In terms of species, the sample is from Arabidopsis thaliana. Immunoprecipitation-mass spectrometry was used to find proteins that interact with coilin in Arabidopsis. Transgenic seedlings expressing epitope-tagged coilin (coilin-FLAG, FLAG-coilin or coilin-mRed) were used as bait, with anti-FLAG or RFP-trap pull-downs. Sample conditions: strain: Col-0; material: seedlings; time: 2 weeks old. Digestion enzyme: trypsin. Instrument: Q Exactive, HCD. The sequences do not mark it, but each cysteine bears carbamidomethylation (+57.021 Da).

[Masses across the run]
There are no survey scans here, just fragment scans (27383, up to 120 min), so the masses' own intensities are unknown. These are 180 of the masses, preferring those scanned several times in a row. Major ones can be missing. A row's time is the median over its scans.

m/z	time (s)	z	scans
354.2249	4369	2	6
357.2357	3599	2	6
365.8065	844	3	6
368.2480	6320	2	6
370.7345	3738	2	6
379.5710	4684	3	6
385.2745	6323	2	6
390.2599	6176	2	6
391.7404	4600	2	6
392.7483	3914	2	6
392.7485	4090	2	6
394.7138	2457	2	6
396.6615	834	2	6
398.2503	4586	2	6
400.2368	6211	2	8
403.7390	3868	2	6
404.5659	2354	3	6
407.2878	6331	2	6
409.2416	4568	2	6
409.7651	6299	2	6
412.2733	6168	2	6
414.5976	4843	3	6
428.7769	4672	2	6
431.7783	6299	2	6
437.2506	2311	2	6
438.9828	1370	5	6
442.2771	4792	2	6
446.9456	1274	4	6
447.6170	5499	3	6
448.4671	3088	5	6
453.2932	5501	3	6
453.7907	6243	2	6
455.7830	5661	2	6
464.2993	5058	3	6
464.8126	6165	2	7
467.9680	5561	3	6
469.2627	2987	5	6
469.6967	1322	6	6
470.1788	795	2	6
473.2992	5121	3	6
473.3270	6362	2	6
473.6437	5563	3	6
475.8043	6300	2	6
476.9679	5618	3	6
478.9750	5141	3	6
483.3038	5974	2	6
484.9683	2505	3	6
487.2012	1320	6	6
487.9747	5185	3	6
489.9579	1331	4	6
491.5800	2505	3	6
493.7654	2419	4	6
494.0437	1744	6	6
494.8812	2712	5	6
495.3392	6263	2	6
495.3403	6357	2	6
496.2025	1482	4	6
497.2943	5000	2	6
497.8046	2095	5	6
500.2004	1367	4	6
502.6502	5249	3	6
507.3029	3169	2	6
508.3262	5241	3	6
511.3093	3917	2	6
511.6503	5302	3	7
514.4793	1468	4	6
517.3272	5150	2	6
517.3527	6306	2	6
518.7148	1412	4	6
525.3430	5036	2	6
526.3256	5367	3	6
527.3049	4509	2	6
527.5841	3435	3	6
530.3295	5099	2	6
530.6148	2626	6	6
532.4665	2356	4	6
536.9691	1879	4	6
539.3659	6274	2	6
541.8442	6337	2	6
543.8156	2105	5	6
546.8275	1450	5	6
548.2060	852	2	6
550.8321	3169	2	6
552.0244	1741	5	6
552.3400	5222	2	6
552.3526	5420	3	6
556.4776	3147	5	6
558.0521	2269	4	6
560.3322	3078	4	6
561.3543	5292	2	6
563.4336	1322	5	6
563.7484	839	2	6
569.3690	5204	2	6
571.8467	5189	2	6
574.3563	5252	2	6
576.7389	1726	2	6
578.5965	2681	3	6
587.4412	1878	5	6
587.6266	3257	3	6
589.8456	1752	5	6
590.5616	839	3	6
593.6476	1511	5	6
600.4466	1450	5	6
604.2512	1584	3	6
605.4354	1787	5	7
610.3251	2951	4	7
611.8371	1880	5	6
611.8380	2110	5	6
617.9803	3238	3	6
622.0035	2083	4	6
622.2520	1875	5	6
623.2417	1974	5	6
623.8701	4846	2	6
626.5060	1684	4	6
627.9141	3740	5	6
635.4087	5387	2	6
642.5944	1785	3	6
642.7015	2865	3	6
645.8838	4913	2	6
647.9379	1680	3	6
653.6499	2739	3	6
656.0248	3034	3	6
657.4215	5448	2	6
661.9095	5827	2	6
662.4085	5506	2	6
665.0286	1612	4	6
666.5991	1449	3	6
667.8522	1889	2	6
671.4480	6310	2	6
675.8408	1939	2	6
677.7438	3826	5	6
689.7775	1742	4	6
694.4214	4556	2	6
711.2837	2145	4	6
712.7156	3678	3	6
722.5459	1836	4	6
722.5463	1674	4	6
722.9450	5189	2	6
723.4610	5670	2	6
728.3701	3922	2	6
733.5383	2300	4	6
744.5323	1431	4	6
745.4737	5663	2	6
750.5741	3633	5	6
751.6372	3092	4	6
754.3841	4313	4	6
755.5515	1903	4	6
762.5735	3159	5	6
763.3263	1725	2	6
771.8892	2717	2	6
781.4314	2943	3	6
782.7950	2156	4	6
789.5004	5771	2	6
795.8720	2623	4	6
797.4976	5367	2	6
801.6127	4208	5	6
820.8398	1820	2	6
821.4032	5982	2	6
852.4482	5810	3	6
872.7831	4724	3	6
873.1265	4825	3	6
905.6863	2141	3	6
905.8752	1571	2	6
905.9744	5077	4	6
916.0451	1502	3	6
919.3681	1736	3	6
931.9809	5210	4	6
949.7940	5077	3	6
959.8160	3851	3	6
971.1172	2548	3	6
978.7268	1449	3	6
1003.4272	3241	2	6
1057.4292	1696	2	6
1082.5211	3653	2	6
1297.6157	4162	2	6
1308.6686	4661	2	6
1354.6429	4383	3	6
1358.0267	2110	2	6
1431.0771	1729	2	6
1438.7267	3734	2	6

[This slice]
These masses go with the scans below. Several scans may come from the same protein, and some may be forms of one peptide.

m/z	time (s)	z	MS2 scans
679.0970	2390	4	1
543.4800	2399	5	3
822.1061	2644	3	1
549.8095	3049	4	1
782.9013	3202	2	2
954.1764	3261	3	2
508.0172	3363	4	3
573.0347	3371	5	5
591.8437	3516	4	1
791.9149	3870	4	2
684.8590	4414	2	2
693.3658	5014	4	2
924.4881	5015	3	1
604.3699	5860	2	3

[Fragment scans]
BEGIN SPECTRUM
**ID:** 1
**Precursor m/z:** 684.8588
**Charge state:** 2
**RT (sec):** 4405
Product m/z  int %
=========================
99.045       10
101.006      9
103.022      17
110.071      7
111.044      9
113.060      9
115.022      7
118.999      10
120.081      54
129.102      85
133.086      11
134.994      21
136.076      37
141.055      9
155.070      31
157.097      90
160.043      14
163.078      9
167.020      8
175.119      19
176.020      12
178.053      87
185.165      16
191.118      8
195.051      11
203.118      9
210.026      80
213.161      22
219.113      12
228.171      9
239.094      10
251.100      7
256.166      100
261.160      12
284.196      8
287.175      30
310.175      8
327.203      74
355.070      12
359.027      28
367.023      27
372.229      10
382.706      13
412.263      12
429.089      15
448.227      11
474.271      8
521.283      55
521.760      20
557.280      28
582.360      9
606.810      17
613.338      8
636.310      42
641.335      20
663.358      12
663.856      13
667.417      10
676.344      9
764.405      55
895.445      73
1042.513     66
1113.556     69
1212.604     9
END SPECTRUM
First choice: (carb)-LVAFMKDFQAR
Chance of being right: 90%
From: Phosphoserine aminotransferase 2, chloroplastic (PSAT2, Q9SHP0)
Peak identities:
175.119,y1
521.283,y4
636.310,y5
764.405,y6
382.706,y6++
895.445,y7
448.227,y7++
1042.513,y8
521.760,y8++
1113.556,y9
557.280,y9++
606.810,y10++
157.097,b1
256.166,b2
327.203,b3
474.271,b4
129.102,a1
228.171,a2
676.344,precursor-NH3++
191.118,internal AF-CO
219.113,internal AF
120.081,imm F

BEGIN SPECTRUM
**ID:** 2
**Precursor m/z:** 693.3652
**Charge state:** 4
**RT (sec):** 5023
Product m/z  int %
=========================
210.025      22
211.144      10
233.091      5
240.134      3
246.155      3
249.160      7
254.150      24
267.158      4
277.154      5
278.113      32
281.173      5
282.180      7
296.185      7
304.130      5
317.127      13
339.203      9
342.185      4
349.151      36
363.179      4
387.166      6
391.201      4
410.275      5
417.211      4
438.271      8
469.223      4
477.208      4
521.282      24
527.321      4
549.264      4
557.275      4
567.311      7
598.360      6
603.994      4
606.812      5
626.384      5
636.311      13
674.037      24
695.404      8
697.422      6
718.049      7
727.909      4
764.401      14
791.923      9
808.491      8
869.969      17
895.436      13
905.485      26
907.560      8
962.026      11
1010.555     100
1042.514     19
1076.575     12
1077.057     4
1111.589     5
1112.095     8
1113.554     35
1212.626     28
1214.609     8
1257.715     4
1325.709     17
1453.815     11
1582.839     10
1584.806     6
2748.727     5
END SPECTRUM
Compared with scan 1, this peptide measures about 1401.73 Da heavier. Recurring here: scan 1's y4, y5, y6, y7, y8, y9, y9++ and y10++.
First choice: ASIYNAMPLAGVEKLVAFMKDFQAR
Chance of being right: 99%
From: Phosphoserine aminotransferase 2, chloroplastic (PSAT2, Q9SHP0)
Peak identities:
246.155,y2
521.282,y4
636.311,y5
764.401,y6
895.436,y7
1042.514,y8
1113.554,y9
557.275,y9++
1212.626,y10
606.812,y10++
1325.709,y11
1453.815,y12
1582.839,y13
791.923,y13++
869.969,y15++
905.485,y16++
603.994,y16+++
962.026,y17++
1010.555,y18++
674.037,y18+++
1111.589,y20++
549.264,b5
254.150,b3-H2O
417.211,b4-H2O
211.144,internal PL
249.160,internal IY-CO
277.154,internal IY
278.113,internal YN
282.180,internal PLA
317.127,internal NAM
339.203,internal PLAG
342.185,internal MPL
349.151,internal YNA
438.271,internal PLAGV
567.311,internal PLAGVE
1112.095,y20++ M+1

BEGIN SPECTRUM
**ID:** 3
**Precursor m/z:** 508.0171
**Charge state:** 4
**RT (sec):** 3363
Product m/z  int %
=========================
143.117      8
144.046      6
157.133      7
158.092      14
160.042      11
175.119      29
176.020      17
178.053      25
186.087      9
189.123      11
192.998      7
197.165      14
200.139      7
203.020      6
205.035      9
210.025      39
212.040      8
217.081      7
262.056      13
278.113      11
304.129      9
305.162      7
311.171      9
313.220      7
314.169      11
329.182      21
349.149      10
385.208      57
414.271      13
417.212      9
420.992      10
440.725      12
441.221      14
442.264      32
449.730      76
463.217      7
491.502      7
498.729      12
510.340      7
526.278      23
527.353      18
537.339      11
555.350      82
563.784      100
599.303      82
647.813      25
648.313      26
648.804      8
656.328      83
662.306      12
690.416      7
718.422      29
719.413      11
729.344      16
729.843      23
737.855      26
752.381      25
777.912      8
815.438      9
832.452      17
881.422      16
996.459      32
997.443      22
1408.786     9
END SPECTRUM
First choice: KAELLYNAIDESRGFFR
Chance of being right: 99%
From: Phosphoserine aminotransferase 2, chloroplastic (PSAT2, Q9SHP0)
Peak identities:
175.119,y1
526.278,y4
385.208,y6++
449.730,y7++
563.784,y9++
599.303,y10++
656.328,y11++
737.855,y12++
200.139,b2
329.182,b3
442.264,b4
555.350,b5
718.422,b6
832.452,b7
158.092,y1-NH3
305.162,y2-NH3
881.422,y7-NH3
440.725,y7-H2O++
441.221,y7-NH3++
996.459,y8-NH3
498.729,y8-NH3++
647.813,y11-NH3++
729.344,y12-NH3++
311.171,b3-H2O
537.339,b5-H2O
815.438,b7-NH3
414.271,a4
527.353,a5
690.416,a6
186.087,internal NA
217.081,internal ES
278.113,internal YN
314.169,internal AEL
349.149,internal YNA
648.313,y11-NH3++ M+1
729.843,y12-NH3++ M+1

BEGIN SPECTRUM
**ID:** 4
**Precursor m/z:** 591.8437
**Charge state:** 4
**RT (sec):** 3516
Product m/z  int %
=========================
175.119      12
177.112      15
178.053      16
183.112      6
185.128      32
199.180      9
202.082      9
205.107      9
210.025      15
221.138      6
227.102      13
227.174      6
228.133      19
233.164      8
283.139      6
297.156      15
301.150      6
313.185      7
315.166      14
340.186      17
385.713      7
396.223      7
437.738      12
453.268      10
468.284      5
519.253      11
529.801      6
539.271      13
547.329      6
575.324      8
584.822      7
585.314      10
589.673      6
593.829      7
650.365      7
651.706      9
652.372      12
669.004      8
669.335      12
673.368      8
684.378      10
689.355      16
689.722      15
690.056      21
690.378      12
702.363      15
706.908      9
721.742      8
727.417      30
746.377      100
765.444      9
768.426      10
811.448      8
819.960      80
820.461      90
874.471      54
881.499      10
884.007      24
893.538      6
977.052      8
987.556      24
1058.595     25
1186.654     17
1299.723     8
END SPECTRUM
First choice: AILNSVKPELLQALKGGLTNER
Chance of being right: 99%
From: ATP synthase subunit alpha, mitochondrial (ATPA, P92549)
Peak identities:
175.119,y1
519.253,y4
689.355,y6
746.377,y7
874.471,y8
437.738,y8++
987.556,y9
1058.595,y10
529.801,y10++
1186.654,y11
593.829,y11++
396.223,y11+++
1299.723,y12
650.365,y12++
706.908,y13++
819.960,y15++
884.007,y16++
589.673,y16+++
977.052,y18++
651.706,y18+++
689.722,y19+++
727.417,y20+++
185.128,b2
584.822,y11-H2O++
585.314,y11-NH3++
811.448,y15-NH3++
199.180,internal IL-CO
202.082,internal NS
227.102,internal PE
227.174,internal IL
228.133,internal LN
283.139,internal NSV-H2O
297.156,internal LNS-H2O
301.150,internal NSV
313.185,internal LQA
315.166,internal LNS
340.186,internal PEL
453.268,internal PELL
468.284,internal KPEL
690.056,y19+++ M+1
820.461,y15++ M+1

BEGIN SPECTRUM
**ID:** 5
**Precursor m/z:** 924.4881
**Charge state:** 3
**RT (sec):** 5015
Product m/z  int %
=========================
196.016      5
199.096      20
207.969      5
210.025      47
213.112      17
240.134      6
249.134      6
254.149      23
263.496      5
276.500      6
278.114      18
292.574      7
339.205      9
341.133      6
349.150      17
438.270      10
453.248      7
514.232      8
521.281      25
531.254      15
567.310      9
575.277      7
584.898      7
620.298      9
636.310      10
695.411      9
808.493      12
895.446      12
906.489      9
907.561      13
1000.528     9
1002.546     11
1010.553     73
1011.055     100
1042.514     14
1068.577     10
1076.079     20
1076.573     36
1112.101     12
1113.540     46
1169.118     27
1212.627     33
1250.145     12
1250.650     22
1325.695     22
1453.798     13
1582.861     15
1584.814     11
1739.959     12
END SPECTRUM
First choice: ASIYNAMPLAGVEKLVAFMKDFQAR picked at isotope +1
Chance of being right: 98%
From: Phosphoserine aminotransferase 2, chloroplastic (PSAT2, Q9SHP0)
Peak identities:
521.281,y4
636.310,y5
895.446,y7
1042.514,y8
1113.540,y9
1212.627,y10
1325.695,y11
1453.798,y12
1582.861,y13
1010.553,y18++
1076.079,y19++
1250.145,y22++
620.298,b6
254.149,b3-H2O
531.254,b5-H2O
339.205,internal PLAG
349.150,internal YNA
438.270,internal PLAGV
567.310,internal PLAGVE
1011.055,y18++ M+1
1076.573,y19++ M+1
1250.650,y22++ M+1

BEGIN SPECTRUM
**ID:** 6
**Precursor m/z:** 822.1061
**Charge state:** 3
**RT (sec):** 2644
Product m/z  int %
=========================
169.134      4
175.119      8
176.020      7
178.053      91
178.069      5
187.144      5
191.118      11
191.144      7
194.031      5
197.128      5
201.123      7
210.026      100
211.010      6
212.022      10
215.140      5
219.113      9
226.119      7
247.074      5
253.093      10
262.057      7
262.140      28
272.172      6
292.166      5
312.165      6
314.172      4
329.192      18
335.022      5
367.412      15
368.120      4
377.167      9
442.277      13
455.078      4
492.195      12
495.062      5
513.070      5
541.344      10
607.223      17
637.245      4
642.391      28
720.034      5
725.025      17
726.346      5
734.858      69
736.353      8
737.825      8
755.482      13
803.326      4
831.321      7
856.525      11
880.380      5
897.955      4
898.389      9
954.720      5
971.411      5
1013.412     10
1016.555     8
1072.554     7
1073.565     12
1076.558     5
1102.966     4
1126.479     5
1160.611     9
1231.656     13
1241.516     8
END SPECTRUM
First choice: AFSTQAKEKLEASGCTLTVLPGR
Chance of being right: 90%
From: Large ribosomal subunit protein uL15c (RPL15, P25873)
Peak identities:
175.119,y1
329.192,y3
442.277,y4
541.344,y5
642.391,y6
755.482,y7
856.525,y8
1016.555,y9
1073.565,y10
1160.611,y11
1231.656,y12
219.113,b2
312.165,y3-NH3
191.118,a2
314.172,internal LEA

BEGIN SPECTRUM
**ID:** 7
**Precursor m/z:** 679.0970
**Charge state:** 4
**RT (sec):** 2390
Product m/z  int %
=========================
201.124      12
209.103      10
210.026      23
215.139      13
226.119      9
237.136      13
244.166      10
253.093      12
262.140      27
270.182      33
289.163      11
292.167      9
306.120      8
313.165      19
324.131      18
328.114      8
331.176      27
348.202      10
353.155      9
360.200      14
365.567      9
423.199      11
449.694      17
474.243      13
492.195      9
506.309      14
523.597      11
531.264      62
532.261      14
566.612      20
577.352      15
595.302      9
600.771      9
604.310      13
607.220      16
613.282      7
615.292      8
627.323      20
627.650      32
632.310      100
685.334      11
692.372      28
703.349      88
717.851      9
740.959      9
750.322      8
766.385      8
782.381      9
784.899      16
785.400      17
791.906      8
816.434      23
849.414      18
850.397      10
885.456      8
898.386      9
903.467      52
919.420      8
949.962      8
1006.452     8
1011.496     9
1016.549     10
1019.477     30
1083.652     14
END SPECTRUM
First choice: AVVVHADPDDLGKGGHELSLATGNAGGR
Chance of being right: 99%
From: Superoxide dismutase [Cu-Zn] 1 (CSD1, P24704)
Peak identities:
289.163,y3
360.200,y4
474.243,y5
531.264,y6
632.310,y7
703.349,y8
816.434,y9
903.467,y10
1016.549,y11
1011.496,y21++
782.381,y24+++
270.182,b3
506.309,b5
577.352,b6
692.372,b7
1019.477,b10
595.302,b12++
784.899,b16++
523.597,b16+++
849.414,b17++
566.612,b17+++
604.310,b18+++
785.400,b24+++
615.292,y7-NH3
685.334,y8-H2O
885.456,y10-H2O
201.124,internal LS
209.103,internal HA
237.136,internal VH
324.131,internal HAD
328.114,internal DPD
423.199,internal VHAD

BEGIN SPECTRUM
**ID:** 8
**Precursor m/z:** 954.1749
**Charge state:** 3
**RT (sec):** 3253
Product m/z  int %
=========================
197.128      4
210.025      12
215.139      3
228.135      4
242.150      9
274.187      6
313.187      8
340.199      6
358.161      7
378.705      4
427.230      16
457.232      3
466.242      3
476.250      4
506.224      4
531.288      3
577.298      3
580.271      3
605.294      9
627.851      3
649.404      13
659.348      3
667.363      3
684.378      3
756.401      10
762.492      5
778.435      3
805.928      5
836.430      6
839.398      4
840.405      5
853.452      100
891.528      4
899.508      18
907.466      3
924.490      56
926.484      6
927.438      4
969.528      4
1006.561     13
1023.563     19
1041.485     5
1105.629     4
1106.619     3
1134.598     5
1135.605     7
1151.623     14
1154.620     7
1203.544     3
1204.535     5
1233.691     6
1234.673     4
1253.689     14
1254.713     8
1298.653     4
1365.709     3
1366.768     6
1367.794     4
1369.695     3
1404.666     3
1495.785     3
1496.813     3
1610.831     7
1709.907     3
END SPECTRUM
First choice: AAVAYEPNKPLVIEDVQVAPPQAGEVR
Chance of being right: 99%
From: Alcohol dehydrogenase class-3 (ADH2, Q96533)
Peak identities:
274.187,y2
531.288,y5
659.348,y6
756.401,y7
378.705,y7++
853.452,y8
427.230,y8++
924.490,y9
1023.563,y10
1151.623,y11
1365.709,y13
242.150,b3
313.187,b4
476.250,b5
605.294,b6
1154.620,b11
1253.689,b12
1366.768,b13
1610.831,b15
805.928,b15++
1709.907,b16
836.430,y8-NH3
907.466,y9-NH3
1134.598,y11-NH3
577.298,a6
228.135,internal VQ
340.199,internal PNK
358.161,internal IED
457.232,internal VIED
580.271,internal PPQAGE
649.404,internal PNKPLV
667.363,internal PLVIED
1135.605,y11-NH3 M+1

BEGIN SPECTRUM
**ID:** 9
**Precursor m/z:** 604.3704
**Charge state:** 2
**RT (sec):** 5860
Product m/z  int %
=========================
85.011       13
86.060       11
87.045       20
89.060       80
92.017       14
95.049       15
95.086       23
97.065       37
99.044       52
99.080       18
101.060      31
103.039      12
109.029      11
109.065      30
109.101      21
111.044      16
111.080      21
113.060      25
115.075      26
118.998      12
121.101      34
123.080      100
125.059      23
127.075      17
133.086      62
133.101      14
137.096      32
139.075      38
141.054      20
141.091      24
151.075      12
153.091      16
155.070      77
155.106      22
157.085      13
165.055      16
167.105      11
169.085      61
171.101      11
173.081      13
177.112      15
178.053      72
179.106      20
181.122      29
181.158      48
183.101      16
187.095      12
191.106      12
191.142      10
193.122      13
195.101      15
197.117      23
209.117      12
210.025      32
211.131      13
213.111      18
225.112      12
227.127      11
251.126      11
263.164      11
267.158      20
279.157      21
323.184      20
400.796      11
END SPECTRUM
First choice: unassigned

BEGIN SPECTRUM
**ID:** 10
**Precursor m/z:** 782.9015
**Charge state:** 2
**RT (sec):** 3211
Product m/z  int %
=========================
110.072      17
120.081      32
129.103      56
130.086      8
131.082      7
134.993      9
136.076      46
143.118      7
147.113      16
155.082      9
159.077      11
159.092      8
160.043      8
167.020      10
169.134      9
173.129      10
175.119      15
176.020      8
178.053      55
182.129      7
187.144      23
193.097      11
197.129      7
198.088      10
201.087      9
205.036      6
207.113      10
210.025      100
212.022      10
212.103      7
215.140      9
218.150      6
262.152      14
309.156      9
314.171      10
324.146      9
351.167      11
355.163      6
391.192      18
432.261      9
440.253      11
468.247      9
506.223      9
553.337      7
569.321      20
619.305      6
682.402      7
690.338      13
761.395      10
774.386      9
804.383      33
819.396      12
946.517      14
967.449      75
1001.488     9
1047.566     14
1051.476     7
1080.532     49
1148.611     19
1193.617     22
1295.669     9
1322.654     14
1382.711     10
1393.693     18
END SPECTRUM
First choice: (carb)-KAELLYNAIDESR
Chance of being right: 85%
Other contenders: another sequence or form - 15%
From: Phosphoserine aminotransferase 2, chloroplastic (PSAT2, Q9SHP0)
Peak identities:
175.119,y1
262.152,y2
391.192,y3
506.223,y4
619.305,y5
690.338,y6
804.383,y7
967.449,y8
1080.532,y9
1193.617,y10
1322.654,y11
1393.693,y12
355.163,b3-NH3
468.247,b4-NH3
774.386,precursor-NH3++
314.171,internal AEL
136.076,imm Y

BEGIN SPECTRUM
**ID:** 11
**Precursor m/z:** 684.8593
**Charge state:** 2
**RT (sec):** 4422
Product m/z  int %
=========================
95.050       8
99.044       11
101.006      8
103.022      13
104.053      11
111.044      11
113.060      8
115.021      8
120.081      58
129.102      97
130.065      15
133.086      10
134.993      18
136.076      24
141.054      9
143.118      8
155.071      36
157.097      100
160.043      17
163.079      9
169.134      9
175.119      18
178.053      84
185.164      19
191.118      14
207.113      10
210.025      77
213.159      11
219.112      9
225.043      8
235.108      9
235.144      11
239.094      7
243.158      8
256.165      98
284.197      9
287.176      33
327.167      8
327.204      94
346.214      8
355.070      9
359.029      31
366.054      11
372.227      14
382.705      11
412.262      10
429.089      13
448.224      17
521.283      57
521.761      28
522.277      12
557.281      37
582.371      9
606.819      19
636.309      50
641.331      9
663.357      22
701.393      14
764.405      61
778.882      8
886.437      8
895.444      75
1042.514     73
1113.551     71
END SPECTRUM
Same precursor as scan 1 and at about the same time. The peaks in common include scan 1's y6++, y7, y7++, y8, y8++, y9, y9++ and y10++.
First choice: (carb)-LVAFMKDFQAR
Chance of being right: 85%
Other contenders: another sequence or form - 15%
From: Phosphoserine aminotransferase 2, chloroplastic (PSAT2, Q9SHP0)
Peak identities:
175.119,y1
521.283,y4
636.309,y5
764.405,y6
382.705,y6++
895.444,y7
448.224,y7++
1042.514,y8
521.761,y8++
1113.551,y9
557.281,y9++
606.819,y10++
157.097,b1
256.165,b2
327.204,b3
129.102,a1
191.118,internal AF-CO
219.112,internal AF
104.053,imm M
120.081,imm F

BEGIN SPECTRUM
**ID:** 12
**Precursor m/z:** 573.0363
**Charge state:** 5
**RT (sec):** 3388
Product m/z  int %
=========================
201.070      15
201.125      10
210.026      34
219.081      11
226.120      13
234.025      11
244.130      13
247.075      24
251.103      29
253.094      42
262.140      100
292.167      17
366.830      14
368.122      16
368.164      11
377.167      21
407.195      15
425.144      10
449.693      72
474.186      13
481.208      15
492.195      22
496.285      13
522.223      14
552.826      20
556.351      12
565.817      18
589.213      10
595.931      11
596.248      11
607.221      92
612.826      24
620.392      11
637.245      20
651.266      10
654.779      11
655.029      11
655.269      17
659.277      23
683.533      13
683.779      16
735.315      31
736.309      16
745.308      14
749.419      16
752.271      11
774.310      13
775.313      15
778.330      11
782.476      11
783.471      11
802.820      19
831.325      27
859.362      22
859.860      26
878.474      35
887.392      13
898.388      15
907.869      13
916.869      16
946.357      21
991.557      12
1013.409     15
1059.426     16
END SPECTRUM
First choice: no reliable match

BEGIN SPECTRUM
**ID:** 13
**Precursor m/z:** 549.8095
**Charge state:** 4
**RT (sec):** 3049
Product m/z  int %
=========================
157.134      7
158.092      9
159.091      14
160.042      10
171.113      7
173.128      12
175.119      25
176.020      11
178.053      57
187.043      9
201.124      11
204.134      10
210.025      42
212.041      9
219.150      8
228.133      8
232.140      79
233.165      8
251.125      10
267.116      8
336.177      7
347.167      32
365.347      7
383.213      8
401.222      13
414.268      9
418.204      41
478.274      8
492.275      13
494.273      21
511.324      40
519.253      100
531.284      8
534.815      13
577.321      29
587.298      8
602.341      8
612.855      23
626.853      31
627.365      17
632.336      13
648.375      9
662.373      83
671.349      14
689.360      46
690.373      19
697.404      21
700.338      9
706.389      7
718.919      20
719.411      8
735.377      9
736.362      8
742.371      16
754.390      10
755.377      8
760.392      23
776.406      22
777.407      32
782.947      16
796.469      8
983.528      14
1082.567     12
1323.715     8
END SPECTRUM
First choice: KIFKVDDHIGVAIAGLTADGR
Chance of being right: 99%
From: Proteasome subunit alpha type-1-A (PAF1, P34066) (or a close relative)
Peak identities:
175.119,y1
232.140,y2
347.167,y3
418.204,y4
519.253,y5
632.336,y6
689.360,y7
760.392,y8
983.528,b8
577.321,b10++
626.853,b11++
662.373,b12++
718.919,b13++
782.947,b15++
158.092,y1-NH3
251.125,y5-H2O++
671.349,y7-H2O
336.177,y7-H2O++
171.113,internal IG
228.133,internal GVA

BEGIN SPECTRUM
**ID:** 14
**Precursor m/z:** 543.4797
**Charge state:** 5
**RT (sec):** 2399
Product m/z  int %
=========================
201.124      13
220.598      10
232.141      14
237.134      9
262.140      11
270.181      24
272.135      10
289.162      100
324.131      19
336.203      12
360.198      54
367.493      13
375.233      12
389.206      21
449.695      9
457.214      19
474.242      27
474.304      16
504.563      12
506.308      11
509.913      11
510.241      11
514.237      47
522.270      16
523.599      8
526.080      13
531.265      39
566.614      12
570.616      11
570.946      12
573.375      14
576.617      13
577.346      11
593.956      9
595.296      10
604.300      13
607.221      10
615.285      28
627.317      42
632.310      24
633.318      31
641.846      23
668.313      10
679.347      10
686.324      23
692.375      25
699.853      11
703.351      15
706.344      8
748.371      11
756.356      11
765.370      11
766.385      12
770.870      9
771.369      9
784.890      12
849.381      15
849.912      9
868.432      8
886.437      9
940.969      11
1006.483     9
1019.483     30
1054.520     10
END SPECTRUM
Same neutral mass as scan 7, in a different charge state and at about the same time. Recurring here: that scan's b17+++, b18+++, y3, y4, y5, y6, y7 and y8.
First choice: AVVVHADPDDLGKGGHELSLATGNAGGR
Chance of being right: 99%
From: Superoxide dismutase [Cu-Zn] 1 (CSD1, P24704)
Peak identities:
232.141,y2
289.162,y3
360.198,y4
474.242,y5
531.265,y6
632.310,y7
703.351,y8
270.181,b3
506.308,b5
577.346,b6
692.375,b7
1019.483,b10
510.241,b10++
595.296,b12++
784.890,b16++
523.599,b16+++
566.614,b17+++
604.300,b18+++
633.318,b19+++
272.135,y3-NH3
457.214,y5-NH3
514.237,y6-NH3
615.285,y7-NH3
686.324,y8-NH3
886.437,b9-H2O
679.347,b14-NH3++
940.969,b19-NH3++
201.124,internal LS
237.134,internal VH
324.131,internal HAD
336.203,internal VVH

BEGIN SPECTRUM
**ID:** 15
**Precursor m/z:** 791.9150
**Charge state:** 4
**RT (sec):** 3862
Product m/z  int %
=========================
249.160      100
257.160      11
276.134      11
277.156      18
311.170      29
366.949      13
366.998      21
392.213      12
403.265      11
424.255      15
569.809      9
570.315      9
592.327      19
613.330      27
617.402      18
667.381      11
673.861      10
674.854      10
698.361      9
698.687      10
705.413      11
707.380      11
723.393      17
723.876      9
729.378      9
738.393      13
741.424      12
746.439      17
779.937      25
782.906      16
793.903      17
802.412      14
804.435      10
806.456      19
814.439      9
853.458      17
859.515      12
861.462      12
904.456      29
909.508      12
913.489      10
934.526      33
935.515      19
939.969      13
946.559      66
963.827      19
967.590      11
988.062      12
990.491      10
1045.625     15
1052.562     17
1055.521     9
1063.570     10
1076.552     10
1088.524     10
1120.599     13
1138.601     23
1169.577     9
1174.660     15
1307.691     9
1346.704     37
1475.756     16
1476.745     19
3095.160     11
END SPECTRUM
First choice: YLPVNIKDIETAGFQEGDEVSLETLKQK
Chance of being right: 99%
From: Large ribosomal subunit protein uL15c (RPL15, P25873)
Peak identities:
403.265,y3
617.402,y5
746.439,y6
859.515,y7
946.559,y8
1045.625,y9
1174.660,y10
1346.704,y12
673.861,y12++
1475.756,y13
738.393,y13++
802.412,y14++
904.456,y16++
939.969,y17++
990.491,y18++
277.156,b2
257.160,y2-H2O
729.378,y13-H2O++
793.903,y14-NH3++
249.160,a2
276.134,internal FQ
311.170,internal PVN
424.255,internal LPVN
667.381,internal PVNIKD

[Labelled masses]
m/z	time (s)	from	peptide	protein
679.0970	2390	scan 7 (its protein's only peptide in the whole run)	AVVVHADPDDLGKGGHELSLATGNAGGR	CSD1 (rests on one peptide)
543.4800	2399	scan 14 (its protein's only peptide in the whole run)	AVVVHADPDDLGKGGHELSLATGNAGGR	CSD1 (rests on one peptide)
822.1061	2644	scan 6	AFSTQAKEKLEASGCTLTVLPGR	RPL15
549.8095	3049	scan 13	KIFKVDDHIGVAIAGLTADGR	PAF1 (or a close relative)
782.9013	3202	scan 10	(carb)-KAELLYNAIDESR	PSAT2
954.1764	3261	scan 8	AAVAYEPNKPLVIEDVQVAPPQAGEVR	ADH2
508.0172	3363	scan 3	KAELLYNAIDESRGFFR	PSAT2
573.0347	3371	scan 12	no label	-
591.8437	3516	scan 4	AILNSVKPELLQALKGGLTNER	ATPA
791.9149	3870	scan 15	YLPVNIKDIETAGFQEGDEVSLETLKQK	RPL15
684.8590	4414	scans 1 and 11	(carb)-LVAFMKDFQAR	PSAT2
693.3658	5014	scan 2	ASIYNAMPLAGVEKLVAFMKDFQAR	PSAT2
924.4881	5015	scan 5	ASIYNAMPLAGVEKLVAFMKDFQAR picked at isotope +1	PSAT2
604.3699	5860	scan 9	no label	-

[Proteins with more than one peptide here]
- Scans 1, 2, 3, 5, 10 and 11: 4 peptides of Phosphoserine aminotransferase 2, chloroplastic (PSAT2, Q9SHP0). These scans cover residues 331-347 and 396-420 of its 422 residues.
- Scans 6 and 15: 2 peptides of Large ribosomal subunit protein uL15c (RPL15, P25873). These scans cover residues 158-185 and 217-239 of its 277 residues.